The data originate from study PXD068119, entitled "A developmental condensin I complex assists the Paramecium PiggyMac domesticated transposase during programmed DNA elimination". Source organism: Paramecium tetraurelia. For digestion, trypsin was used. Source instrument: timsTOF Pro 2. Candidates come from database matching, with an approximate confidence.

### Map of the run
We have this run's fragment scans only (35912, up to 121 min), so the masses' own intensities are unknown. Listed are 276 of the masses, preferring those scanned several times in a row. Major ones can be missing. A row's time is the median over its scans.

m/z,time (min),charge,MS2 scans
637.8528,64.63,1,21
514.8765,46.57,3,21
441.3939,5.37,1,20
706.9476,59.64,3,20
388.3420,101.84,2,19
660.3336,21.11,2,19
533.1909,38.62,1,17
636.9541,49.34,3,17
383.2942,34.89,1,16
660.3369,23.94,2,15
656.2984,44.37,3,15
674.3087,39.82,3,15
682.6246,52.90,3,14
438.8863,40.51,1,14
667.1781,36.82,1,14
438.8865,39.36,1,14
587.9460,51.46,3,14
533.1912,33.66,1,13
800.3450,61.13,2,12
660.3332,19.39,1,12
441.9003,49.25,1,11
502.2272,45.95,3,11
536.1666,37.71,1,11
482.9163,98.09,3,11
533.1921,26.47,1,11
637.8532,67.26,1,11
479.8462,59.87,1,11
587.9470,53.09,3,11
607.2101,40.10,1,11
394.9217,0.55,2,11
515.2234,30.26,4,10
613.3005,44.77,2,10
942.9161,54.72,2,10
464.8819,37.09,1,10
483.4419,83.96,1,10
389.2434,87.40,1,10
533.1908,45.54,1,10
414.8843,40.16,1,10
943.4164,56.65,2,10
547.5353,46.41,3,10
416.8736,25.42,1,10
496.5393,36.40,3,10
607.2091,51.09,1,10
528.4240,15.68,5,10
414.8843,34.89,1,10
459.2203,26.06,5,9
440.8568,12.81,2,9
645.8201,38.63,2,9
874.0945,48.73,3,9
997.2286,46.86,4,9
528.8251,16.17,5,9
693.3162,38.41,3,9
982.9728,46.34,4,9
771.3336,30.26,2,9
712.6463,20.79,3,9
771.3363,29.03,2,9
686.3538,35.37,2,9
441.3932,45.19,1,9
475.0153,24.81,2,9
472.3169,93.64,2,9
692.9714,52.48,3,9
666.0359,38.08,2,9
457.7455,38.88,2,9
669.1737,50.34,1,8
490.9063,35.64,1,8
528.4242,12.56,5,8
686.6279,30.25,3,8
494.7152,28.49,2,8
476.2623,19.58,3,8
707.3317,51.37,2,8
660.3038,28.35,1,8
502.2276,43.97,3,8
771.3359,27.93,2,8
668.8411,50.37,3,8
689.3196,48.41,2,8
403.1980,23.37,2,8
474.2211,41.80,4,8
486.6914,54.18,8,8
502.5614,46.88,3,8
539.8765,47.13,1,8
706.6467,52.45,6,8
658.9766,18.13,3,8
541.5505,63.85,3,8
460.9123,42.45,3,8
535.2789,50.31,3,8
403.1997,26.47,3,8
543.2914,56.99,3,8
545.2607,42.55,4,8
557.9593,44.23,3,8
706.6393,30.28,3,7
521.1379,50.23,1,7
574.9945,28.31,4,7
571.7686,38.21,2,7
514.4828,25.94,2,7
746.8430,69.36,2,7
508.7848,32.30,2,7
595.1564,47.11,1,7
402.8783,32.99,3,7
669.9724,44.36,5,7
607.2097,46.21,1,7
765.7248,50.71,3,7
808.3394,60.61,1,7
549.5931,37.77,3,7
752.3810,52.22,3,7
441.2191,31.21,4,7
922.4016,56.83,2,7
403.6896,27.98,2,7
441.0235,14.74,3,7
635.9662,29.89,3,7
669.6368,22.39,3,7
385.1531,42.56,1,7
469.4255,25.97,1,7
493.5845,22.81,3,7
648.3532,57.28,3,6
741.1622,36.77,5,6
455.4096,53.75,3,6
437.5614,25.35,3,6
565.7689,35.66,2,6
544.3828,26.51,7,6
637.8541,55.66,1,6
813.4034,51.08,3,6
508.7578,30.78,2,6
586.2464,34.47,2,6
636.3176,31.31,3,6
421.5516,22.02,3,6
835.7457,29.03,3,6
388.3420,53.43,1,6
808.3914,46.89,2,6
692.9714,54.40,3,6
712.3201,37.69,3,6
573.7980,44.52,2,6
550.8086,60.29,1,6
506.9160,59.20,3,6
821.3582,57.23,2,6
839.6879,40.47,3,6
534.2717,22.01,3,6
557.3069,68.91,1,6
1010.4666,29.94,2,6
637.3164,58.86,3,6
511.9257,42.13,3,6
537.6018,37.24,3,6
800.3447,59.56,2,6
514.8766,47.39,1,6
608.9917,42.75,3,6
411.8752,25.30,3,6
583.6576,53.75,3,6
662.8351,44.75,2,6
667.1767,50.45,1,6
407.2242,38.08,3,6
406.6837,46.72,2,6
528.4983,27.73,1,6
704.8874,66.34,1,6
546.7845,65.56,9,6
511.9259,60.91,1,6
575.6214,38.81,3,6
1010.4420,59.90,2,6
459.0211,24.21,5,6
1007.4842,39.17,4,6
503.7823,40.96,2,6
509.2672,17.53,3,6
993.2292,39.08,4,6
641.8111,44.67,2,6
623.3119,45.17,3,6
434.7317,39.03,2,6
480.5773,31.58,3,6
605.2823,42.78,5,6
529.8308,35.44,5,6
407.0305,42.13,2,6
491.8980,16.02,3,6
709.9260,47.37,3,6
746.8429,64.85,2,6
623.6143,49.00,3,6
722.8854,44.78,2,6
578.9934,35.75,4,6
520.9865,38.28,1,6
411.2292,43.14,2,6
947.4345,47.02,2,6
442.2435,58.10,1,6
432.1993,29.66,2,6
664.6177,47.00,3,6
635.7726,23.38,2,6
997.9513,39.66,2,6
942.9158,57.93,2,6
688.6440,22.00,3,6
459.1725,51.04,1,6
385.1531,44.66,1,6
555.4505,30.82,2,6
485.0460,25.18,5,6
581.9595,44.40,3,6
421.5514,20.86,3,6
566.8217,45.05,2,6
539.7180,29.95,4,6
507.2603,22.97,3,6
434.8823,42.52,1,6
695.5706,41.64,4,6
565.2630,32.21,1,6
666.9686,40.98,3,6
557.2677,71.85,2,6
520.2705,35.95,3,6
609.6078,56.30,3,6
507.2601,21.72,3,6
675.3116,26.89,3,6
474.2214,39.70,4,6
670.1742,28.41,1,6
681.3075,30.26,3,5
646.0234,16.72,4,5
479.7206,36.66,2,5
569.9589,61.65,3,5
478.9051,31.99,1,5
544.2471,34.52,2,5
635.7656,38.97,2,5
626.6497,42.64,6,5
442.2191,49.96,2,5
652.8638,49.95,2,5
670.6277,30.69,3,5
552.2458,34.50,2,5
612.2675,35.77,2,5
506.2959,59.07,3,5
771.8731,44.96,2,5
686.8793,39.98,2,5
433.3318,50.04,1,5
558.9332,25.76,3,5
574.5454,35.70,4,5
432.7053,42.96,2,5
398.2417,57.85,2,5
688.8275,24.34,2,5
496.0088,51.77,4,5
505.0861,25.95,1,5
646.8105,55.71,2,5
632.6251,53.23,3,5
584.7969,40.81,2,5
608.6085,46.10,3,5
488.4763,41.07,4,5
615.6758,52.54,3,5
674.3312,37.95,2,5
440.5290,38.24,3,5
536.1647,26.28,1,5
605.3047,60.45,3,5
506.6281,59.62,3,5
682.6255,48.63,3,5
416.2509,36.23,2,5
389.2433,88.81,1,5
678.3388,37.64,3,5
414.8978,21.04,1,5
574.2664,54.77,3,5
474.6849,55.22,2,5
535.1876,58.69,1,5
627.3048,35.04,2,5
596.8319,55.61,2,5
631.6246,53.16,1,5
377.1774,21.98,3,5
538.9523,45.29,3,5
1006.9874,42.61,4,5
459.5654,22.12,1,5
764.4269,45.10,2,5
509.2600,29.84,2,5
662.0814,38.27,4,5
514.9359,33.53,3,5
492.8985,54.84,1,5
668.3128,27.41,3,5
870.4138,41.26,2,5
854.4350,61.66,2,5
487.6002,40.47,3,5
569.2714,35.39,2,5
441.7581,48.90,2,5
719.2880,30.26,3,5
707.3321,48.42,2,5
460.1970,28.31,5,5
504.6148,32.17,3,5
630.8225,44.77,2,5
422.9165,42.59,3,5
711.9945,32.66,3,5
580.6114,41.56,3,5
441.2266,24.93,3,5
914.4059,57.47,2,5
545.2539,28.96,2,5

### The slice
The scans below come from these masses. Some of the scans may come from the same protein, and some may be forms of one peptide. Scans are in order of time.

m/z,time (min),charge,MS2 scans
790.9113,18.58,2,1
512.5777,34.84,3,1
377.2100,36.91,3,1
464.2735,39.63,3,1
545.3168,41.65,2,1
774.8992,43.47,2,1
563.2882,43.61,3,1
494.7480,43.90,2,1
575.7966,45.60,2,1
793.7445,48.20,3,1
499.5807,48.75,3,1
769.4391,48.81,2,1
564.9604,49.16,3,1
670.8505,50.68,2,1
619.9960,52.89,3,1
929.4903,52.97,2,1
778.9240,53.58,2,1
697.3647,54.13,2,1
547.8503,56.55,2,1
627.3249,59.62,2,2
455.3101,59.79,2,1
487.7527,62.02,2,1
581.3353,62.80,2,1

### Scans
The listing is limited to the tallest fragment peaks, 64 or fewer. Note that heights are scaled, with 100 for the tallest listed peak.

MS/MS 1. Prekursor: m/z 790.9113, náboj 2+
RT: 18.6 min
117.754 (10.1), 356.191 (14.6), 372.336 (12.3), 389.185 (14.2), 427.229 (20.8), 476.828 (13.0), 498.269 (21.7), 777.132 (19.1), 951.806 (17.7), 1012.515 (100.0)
Candidate peptides: {"AAAAAAAAPAGGAAAGGAAGGK": "60%"}
Peak annotations: y14 at 1012.515; b5 at 356.191; b6 +A at 427.229; b7 +A at 498.269

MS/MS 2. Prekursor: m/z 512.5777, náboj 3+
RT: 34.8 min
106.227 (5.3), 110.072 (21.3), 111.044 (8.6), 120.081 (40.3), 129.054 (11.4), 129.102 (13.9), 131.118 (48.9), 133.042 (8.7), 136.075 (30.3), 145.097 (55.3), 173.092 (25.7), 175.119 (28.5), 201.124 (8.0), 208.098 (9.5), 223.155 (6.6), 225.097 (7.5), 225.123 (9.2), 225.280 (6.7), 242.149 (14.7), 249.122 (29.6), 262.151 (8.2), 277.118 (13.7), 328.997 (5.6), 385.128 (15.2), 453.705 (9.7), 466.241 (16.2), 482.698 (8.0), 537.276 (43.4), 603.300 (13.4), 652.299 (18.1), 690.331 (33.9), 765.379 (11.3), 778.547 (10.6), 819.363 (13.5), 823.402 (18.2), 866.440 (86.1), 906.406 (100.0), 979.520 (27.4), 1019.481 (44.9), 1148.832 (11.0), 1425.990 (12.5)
Candidate peptides: {"TAC[Carbamidomethyl]SHITIDQFSR": "90%"}
Peak annotations: y1 +R at 175.119; y2 +S at 262.151; y4 +QF at 537.276; y5 +D at 652.299; y7 +TI at 866.440; y8 +I at 979.520; b2 +TA at 173.092; a2 at 145.097; int. SH at 225.097; int. C[Carbamidomethyl]SH at 385.128; Imm-H at 110.072; Imm-F at 120.081; Imm-C(cam) at 133.042

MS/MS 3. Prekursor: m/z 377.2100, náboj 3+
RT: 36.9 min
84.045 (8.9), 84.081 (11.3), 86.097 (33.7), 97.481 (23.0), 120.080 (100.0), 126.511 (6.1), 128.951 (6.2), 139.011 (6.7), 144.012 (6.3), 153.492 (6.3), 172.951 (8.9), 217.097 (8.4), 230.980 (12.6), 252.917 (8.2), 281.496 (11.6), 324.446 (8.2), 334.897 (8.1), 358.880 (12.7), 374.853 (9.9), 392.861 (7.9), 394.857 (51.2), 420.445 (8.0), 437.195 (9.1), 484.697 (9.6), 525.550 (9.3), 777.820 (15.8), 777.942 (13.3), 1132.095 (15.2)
Candidate peptides: no peptide assigned

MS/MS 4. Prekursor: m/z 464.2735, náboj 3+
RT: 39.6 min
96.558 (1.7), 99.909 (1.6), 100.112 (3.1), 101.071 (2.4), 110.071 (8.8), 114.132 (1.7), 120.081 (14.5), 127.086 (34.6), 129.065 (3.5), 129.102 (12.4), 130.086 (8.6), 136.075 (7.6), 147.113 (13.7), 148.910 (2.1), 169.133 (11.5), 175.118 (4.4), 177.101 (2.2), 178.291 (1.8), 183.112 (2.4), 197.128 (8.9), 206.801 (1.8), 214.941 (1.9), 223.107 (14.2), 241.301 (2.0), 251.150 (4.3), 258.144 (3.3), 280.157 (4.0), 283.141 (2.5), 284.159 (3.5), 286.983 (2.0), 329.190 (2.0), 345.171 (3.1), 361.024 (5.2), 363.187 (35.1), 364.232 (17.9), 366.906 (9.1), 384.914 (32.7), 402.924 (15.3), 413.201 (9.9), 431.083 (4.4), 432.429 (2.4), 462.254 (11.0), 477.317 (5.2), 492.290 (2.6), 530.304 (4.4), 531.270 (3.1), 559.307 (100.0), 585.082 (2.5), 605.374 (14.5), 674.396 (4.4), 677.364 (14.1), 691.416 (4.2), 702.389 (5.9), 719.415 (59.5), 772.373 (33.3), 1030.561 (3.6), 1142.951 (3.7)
Candidate peptides: {"ILHIQNIPVSEK": "99%"}
Peak annotations: y1 +K at 147.113; y3 +SE at 363.187; y4 +V at 462.254; y5 +P at 559.307; y5^2 at 280.157; b3 +ILH at 364.232; b4 +I at 477.317; b5 +Q at 605.374; b6 +N at 719.415; y1-18 at 129.102; y1-17 at 130.086; y2-18 at 258.144; b6-17 at 702.389; int. PV-28 at 169.133; int. PV at 197.128; int. LH at 251.150; int. PVS at 284.159; int. PVSE at 413.201; int. LHIQ at 492.290; Imm-Q at 101.071; Imm-H at 110.071

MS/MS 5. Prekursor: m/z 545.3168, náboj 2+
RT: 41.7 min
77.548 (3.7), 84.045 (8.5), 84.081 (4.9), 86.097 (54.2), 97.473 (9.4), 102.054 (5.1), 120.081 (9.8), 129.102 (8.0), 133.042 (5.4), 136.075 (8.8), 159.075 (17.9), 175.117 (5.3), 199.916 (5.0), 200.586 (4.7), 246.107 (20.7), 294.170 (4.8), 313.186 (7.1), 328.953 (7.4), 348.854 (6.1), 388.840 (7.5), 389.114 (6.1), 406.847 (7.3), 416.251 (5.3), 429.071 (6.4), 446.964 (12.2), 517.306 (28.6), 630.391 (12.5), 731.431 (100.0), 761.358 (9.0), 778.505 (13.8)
Candidate peptides: {"SGTITITQLR": "99%"}
Peak annotations: y1 +R at 175.117; y4 +TQL at 517.306; y5 +I at 630.391; y6 +T at 731.431; b3 +SGT at 246.107; int. GT at 159.075; Imm-Q-17 at 84.045; Imm-L/I at 86.097

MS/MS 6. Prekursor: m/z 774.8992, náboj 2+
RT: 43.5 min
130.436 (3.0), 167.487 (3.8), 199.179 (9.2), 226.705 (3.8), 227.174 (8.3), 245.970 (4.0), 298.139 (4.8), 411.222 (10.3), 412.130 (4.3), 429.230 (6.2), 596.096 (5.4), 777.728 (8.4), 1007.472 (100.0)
Candidate peptides: {"LIDSIPENYQTQK": "90%"}
Peak annotations: y8 at 1007.472; b2 +LI at 227.174; b4 +DS at 429.230; b4-18 at 411.222; a2 at 199.179

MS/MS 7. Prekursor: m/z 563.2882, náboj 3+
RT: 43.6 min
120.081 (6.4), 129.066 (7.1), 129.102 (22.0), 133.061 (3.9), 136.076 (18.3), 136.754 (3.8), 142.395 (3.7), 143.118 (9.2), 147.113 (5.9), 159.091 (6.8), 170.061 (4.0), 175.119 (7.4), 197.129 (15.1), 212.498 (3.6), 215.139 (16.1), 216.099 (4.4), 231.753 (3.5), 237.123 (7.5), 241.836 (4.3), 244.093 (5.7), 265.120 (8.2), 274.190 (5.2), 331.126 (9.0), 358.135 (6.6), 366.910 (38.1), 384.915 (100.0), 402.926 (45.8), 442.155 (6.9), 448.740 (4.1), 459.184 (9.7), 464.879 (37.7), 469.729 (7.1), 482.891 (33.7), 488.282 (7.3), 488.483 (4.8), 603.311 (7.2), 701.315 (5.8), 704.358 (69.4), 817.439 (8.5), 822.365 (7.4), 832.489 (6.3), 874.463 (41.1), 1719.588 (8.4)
Candidate peptides: {"EITNDQLGITDNQVK": "99%"}
Peak annotations: y1 +K at 147.113; y4 +NQV at 488.282; y5 +D at 603.311; y6 +T at 704.358; y7 +I at 817.439; y8 +G at 874.463; b6 at 701.315; y1-18 at 129.102; a2 at 215.139; int. TND at 331.126; int. NDQ at 358.135; int. TNDQ at 459.184

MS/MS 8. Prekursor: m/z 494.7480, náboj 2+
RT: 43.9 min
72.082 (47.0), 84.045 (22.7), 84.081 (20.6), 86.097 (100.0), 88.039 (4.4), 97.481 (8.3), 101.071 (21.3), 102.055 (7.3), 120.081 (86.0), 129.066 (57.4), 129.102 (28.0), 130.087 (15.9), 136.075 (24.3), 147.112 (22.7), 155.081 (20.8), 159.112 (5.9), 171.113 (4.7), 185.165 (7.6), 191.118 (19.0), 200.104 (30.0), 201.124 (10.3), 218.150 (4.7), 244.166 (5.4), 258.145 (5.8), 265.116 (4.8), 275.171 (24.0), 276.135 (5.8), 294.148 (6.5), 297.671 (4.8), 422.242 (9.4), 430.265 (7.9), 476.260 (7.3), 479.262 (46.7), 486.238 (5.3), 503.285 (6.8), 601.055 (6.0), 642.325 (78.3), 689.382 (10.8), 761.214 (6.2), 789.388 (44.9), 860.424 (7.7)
Candidate peptides: {"AGAFYGFGAK": "99%"}
Peak annotations: y1 +K at 147.112; y2 +A at 218.150; y3 +G at 275.171; y4 +F at 422.242; y5 +G at 479.262; y6 +Y at 642.325; y7 +F at 789.388; y8 +A at 860.424; b2 +AG at 129.066; b3 +A at 200.104; y1-18 at 129.102; y1-17 at 130.087; y2-17 at 201.124; y3-17 at 258.145; a2 at 101.071; p-17^2 at 486.238; int. GAF at 276.135; Imm-K-17 at 84.081; Imm-F at 120.081; Imm-Y at 136.075

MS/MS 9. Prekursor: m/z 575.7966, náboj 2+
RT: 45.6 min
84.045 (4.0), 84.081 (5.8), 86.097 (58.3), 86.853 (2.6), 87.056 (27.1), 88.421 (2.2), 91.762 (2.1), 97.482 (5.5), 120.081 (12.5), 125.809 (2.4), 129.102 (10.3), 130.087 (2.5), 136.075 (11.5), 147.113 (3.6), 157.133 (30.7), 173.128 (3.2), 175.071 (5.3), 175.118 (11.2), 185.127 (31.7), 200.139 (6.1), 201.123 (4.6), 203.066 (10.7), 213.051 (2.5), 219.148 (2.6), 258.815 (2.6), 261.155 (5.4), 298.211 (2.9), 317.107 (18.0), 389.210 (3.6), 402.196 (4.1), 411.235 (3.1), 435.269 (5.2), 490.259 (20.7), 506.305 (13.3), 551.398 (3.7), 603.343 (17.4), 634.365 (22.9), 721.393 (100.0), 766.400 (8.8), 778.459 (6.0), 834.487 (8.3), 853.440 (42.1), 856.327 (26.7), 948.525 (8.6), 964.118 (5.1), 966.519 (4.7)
Candidate peptides: {"SDNLSQAFIR": "99%"}
Peak annotations: y1 +R at 175.118; y3 +FI at 435.269; y4 +A at 506.305; y5 +Q at 634.365; y6 +S at 721.393; y7 +L at 834.487; y8 +N at 948.525; b2 +SD at 203.066; b3 +N at 317.107; a2 at 175.071; int. LS-28 at 173.128; int. LS at 201.123; Imm-Q-17 at 84.045; Imm-L/I at 86.097; Imm-N at 87.056; Imm-F at 120.081

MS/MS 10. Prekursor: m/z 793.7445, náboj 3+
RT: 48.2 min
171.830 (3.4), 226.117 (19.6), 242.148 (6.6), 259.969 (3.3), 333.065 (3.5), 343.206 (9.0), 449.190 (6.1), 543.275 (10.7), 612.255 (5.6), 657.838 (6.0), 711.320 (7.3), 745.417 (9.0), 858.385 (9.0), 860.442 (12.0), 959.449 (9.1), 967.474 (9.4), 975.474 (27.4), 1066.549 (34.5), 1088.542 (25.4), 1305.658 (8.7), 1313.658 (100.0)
Candidate peptides: {"GIDKEPQAQVPQIDDSTTLPAR": "90%"}
Peak annotations: y3 +PAR at 343.206; y7 at 745.417; y8 +D at 860.442; y9 +D at 975.474; y10 +I at 1088.542; y12 +PQ at 1313.658; b5 at 543.275; b9 at 967.474; b10 +V at 1066.549; int. PQ at 226.117; int. QI at 242.148

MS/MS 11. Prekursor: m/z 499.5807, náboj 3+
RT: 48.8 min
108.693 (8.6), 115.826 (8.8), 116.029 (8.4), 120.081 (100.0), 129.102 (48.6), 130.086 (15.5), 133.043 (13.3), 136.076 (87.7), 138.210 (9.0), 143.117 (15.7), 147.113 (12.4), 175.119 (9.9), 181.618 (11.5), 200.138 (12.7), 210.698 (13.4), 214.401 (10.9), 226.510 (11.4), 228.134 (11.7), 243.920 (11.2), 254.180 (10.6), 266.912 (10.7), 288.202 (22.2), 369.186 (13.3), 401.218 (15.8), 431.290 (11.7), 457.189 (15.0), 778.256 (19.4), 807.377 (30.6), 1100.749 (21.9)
Candidate peptides: unassigned

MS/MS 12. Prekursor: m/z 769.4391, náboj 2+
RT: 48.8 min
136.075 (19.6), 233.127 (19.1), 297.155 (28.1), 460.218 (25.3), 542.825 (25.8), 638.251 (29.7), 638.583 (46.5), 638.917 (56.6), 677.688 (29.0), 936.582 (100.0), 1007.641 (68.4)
Candidate peptides: {"YPAQAAPIIQQPIK": "60%"}
Peak annotations: y8 at 936.582; y9 +A at 1007.641; b4 at 460.218; a2 at 233.127; int. PAQ at 297.155; Imm-Y at 136.075

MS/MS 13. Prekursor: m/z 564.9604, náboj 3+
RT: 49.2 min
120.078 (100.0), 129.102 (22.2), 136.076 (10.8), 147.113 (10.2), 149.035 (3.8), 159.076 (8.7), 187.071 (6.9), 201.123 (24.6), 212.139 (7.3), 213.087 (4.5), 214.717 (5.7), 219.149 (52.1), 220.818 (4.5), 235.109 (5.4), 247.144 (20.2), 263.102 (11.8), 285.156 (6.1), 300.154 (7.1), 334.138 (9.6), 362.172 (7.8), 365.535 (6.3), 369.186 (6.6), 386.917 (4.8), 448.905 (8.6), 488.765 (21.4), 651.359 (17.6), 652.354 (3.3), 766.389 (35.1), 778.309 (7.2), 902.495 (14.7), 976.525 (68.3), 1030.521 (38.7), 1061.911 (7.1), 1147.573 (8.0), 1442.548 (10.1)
Candidate peptides: {"VFDALGNPIDGH[Carbamidomethyl]GPVK": "35%"}
Peak annotations: y1 +K at 147.113; y6 at 651.359; y7 +D at 766.389; y9 +PI at 976.525; y9^2 at 488.765; y11 +GN at 1147.573; b2 +VF at 247.144; b3 +D at 362.172; y1-18 at 129.102; a2 at 219.149; int. DA-28 at 159.076; int. DA at 187.071; int. FD-28 at 235.109; int. FD at 263.102; int. LGN at 285.156; int. DAL at 300.154; int. FDA at 334.138; Imm-F at 120.078

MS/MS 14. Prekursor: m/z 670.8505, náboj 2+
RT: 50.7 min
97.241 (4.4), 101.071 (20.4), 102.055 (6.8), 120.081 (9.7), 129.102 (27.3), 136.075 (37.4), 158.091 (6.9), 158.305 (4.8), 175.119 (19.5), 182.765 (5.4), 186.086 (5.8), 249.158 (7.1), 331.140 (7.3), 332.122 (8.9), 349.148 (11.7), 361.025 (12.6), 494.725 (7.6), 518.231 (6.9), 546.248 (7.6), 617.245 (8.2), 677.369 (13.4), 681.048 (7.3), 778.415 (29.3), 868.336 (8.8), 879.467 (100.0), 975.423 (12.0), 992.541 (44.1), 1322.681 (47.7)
Candidate peptides: {"QGYITTNQFLR": "99%"}
Peak annotations: y1 +R at 175.119; y5 at 677.369; y6 +T at 778.415; y7 +T at 879.467; y8 +I at 992.541; b2 +QG at 186.086; b3 +Y at 349.148; b3-18 at 331.140; b3-17 at 332.122; b5-17 at 546.248; a1 at 101.071; a2 at 158.091; Imm-F at 120.081; Imm-Y at 136.075

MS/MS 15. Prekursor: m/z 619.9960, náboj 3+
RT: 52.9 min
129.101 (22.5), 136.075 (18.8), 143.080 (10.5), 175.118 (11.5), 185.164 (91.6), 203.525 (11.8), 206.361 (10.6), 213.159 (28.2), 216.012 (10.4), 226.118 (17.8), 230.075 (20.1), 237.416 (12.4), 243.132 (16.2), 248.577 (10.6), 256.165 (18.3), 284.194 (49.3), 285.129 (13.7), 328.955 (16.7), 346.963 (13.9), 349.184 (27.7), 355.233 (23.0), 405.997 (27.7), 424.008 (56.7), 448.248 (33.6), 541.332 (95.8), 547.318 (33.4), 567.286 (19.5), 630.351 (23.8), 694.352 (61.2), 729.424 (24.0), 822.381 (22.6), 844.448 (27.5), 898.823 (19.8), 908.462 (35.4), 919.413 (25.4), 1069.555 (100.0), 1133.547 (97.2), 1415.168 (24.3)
Candidate peptides: {"VIAAIEQPQDVM[Oxidation]VVSSR": "99%"}
Peak annotations: y1 +R at 175.118; y3 +SS at 349.184; y4 +V at 448.248; y5 +V at 547.318; y6 +M[Oxidation] at 694.352; y8 +DV at 908.462; y10 +PQ at 1133.547; y10^2 at 567.286; b2 +VI at 213.159; b3 +A at 284.194; b4 +A at 355.233; y6-64 at 630.351; y7-64 at 729.424; y8-64 at 844.448; y10-64 at 1069.555; a2 at 185.164; int. AA at 143.080; int. QP at 226.118; int. IE at 243.132; int. IAA at 256.165

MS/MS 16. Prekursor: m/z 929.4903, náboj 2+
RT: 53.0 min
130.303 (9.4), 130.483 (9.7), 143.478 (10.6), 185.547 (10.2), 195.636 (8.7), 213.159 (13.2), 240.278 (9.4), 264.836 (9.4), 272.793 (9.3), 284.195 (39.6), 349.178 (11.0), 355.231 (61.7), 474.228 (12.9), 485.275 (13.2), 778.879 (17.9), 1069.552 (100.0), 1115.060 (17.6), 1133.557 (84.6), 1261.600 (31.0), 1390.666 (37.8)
Same neutral mass as scan 15, at another charge and at about the same time. The peaks in common include that scan's b2, b3, b4, y3 and y10.
Candidate peptides: {"VIAAIEQPQDVM[Oxidation]VVSSR": "90%"}
Peak annotations: y3 +SSR at 349.178; y10 at 1133.557; y11 +Q at 1261.600; y12 +E at 1390.666; b2 +VI at 213.159; b3 +A at 284.195; b4 +A at 355.231; y10-64 at 1069.552; y14-18^2 at 778.879

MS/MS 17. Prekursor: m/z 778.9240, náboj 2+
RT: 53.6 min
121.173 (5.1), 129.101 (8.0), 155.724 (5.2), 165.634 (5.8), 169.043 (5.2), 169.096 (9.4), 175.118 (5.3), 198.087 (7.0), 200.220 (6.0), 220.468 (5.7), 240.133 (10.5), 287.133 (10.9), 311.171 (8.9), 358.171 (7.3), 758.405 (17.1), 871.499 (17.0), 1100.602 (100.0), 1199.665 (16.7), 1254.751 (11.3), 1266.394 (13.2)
Candidate peptides: {"ASGAAVGTAILAGAAAER": "90%"}
Peak annotations: y1 +R at 175.118; y8 at 758.405; y9 +I at 871.499; y12 +GTA at 1100.602; y13 +V at 1199.665; b4 at 287.133; b5 +A at 358.171; b3-18 at 198.087

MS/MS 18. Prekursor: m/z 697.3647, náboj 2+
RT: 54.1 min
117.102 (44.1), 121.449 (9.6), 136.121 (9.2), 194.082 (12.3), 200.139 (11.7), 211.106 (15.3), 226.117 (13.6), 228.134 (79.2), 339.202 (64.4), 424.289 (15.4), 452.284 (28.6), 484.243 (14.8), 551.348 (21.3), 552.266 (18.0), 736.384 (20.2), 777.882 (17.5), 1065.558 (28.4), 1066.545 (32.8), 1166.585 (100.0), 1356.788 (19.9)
Candidate peptides: {"VQTSEIAIFEEK": "90%"}
Peak annotations: y4 at 552.266; y6 +AI at 736.384; y9 +SEI at 1065.558; y10 +T at 1166.585; b2 +VQ at 228.134; b2-17 at 211.106; a2 at 200.139

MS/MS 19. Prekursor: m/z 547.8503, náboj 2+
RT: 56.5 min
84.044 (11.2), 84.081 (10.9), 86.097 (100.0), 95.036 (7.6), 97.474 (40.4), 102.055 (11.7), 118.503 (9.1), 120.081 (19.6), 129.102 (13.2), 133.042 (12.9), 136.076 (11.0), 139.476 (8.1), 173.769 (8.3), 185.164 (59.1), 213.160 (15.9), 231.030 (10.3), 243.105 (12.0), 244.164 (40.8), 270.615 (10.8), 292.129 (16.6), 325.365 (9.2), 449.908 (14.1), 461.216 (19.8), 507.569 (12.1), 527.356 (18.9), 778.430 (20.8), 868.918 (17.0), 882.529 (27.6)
Candidate peptides: {"VLNQLGLLPK": "90%"}
Peak annotations: y2 +PK at 244.164; y5 +GLL at 527.356; y8 +NQL at 882.529; b2 +VL at 213.160; y1-18 at 129.102; a2 at 185.164; Imm-Q-17 at 84.044; Imm-K-17 at 84.081; Imm-L/I at 86.097

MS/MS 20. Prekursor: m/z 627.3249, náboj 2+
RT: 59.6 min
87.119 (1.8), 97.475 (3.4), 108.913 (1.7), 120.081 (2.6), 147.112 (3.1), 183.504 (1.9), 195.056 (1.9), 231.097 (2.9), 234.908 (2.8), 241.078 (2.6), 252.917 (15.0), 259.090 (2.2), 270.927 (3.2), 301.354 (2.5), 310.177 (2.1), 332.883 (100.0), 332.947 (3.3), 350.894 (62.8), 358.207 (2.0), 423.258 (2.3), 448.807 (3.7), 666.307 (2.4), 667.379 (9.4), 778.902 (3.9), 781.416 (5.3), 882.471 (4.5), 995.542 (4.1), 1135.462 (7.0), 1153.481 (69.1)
Candidate peptides: {"EELTNPFLYK": "90%"}
Peak annotations: y1 +K at 147.112; y2 +Y at 310.177; y3 +L at 423.258; y5 +PF at 667.379; y6 +N at 781.416; y7 +T at 882.471; y8 +L at 995.542; b2 +EE at 259.090; b2-18 at 241.078; b6-18 at 666.307; a2 at 231.097; Imm-F at 120.081

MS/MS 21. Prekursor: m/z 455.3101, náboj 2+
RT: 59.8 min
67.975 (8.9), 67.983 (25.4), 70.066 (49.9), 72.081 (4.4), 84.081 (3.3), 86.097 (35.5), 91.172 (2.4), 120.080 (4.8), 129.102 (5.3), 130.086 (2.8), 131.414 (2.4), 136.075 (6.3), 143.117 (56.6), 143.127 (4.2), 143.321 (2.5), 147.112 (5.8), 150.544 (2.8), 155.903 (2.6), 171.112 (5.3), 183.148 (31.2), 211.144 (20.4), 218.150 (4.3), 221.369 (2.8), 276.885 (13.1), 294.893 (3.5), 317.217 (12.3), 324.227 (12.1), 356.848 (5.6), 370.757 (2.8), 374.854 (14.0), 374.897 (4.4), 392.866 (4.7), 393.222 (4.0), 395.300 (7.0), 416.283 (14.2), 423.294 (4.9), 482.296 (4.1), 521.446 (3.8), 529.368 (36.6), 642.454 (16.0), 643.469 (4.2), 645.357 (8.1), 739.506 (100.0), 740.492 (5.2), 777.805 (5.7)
Candidate peptides: {"GIPLLVVAK": "99%"}
Peak annotations: y1 +K at 147.112; y2 +A at 218.150; y3 +V at 317.217; y4 +V at 416.283; y5 +L at 529.368; y6 +L at 642.454; y7 +P at 739.506; b2 +GI at 171.112; y1-18 at 129.102; y1-17 at 130.086; a2 at 143.117; int. IP-28 at 183.148; int. IP at 211.144; int. IPL at 324.227; int. PLLV at 423.294; Imm-P at 70.066; Imm-V at 72.081; Imm-K-17 at 84.081; Imm-L/I at 86.097

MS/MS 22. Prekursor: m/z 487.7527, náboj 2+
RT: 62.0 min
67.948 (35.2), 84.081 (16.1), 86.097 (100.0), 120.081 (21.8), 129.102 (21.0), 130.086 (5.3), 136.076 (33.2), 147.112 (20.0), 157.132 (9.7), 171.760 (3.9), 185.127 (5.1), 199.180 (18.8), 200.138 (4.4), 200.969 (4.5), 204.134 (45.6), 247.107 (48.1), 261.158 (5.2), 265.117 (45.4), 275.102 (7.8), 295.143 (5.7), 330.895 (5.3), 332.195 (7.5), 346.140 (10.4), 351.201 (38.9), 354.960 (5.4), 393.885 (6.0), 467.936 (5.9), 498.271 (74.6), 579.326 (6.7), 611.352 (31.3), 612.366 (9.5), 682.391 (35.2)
Candidate peptides: {"EYALFFGK": "99%"}
Peak annotations: y1 +K at 147.112; y2 +G at 204.134; y3 +F at 351.201; y4 +F at 498.271; y5 +L at 611.352; y6 +A at 682.391; y1-18 at 129.102; y1-17 at 130.086; b2-18 at 275.102; b3-18 at 346.140; a2 at 265.117; int. AL-28 at 157.132; int. AL at 185.127; int. LF at 261.158; int. FF at 295.143; int. ALF at 332.195; Imm-K-17 at 84.081; Imm-L/I at 86.097; Imm-F at 120.081; Imm-Y at 136.076

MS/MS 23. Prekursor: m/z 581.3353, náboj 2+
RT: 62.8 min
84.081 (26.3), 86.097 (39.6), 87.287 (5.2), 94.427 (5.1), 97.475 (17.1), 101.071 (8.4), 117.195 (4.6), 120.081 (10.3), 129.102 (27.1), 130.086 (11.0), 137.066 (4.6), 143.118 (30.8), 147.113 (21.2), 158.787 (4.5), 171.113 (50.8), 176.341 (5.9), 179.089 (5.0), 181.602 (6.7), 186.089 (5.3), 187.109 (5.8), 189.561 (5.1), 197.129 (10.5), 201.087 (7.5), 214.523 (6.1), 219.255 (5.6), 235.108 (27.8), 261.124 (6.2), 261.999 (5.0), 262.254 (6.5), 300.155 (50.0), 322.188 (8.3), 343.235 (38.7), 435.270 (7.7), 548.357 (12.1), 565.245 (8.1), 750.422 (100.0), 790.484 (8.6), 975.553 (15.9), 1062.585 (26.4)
Candidate peptides: {"VSGQELLIFR": "99%"}
Peak annotations: y2 +FR at 322.188; y3 +I at 435.270; y4 +L at 548.357; y6 +EL at 790.484; y8 +GQ at 975.553; y9 +S at 1062.585; b2 +VS at 187.109; Imm-L/I at 86.097; Imm-Q at 101.071; Imm-F at 120.081

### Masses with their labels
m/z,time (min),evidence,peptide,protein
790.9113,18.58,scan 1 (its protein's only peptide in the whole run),AAAAAAAAPAGGAAAGGAAGGK (uncertain),"Small ribosomal subunit protein eS31 domain-containing protein (A0C4L4), if the peptide is right (rests on one peptide)"
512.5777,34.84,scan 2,TAC[Carbamidomethyl]SHITIDQFSR,EF-hand domain-containing protein (A0BH87)
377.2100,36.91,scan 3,unknown,-
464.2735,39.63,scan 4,ILHIQNIPVSEK,EF-hand domain-containing protein (A0BH87)
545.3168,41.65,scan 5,SGTITITQLR,EF-hand domain-containing protein (A0BH87)
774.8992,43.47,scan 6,LIDSIPENYQTQK,CCHC-type domain-containing protein (A0CWW3)
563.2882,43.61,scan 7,EITNDQLGITDNQVK,Small ribosomal subunit protein uS2 (A0ECJ9)
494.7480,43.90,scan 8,AGAFYGFGAK,Ammonium transporter AmtB-like domain-containing protein (A0BNP4)
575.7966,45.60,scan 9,SDNLSQAFIR,EF-hand domain-containing protein (A0BH87)
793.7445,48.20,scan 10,GIDKEPQAQVPQIDDSTTLPAR,EF-hand domain-containing protein (A0BH87)
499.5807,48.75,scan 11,unknown,-
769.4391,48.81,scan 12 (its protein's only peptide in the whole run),YPAQAAPIIQQPIK (uncertain),"F-box domain-containing protein (A0DVL1), if the peptide is right (rests on one peptide)"
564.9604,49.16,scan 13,VFDALGNPIDGH[Carbamidomethyl]GPVK (only a guess),"ATP synthase subunit alpha (A0DB02), if the peptide is right"
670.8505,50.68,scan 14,QGYITTNQFLR,EF-hand domain-containing protein (A0BH87)
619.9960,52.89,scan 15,VIAAIEQPQDVM[Oxidation]VVSSR,Small ribosomal subunit protein uS2 (A0ECJ9)
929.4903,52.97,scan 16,VIAAIEQPQDVM[Oxidation]VVSSR,Small ribosomal subunit protein uS2 (A0ECJ9)
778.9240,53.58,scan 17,ASGAAVGTAILAGAAAER,Ammonium transporter AmtB-like domain-containing protein (A0BNP4)
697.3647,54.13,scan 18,VQTSEIAIFEEK,a variant or close relative of ATP synthase subunit alpha (A0DB02)
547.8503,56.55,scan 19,VLNQLGLLPK,EF-hand domain-containing protein (A0BH87)
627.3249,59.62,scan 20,EELTNPFLYK,CCHC-type domain-containing protein (A0CWW3)
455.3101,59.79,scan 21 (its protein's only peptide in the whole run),GIPLLVVAK,RRM domain-containing protein (A0DMZ4) (rests on one peptide)
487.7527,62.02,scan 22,EYALFFGK,Ketoreductase domain-containing protein (A0E2W3)
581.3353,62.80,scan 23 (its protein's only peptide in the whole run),VSGQELLIFR,10 kDa chaperonin (A0DTY4) (rests on one peptide)

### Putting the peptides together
- Scans 2, 4, 5, 9, 10, 14 and 19: 7 peptides of EF-hand domain-containing protein (GSPATT00028939001, A0BH87). These scans cover residues 160-182, 305-316, 352-373, 417-427, 489-498 and 535-544 of its 944 residues.
- Scans 6 and 20: 2 peptides of CCHC-type domain-containing protein (GSPATT00001483001, A0CWW3). These scans cover residues 241-253 and 965-974 of its 1469 residues.
- Scans 7, 15 and 16: 2 peptides of Small ribosomal subunit protein uS2 (GSPATT00003885001, A0ECJ9). These scans cover residues 89-105 and 235-249 of its 268 residues.
- Scans 8 and 17: 2 peptides of Ammonium transporter AmtB-like domain-containing protein (GSPATT00030800001, A0BNP4). These scans cover residues 120-137 and 357-366 of its 454 residues.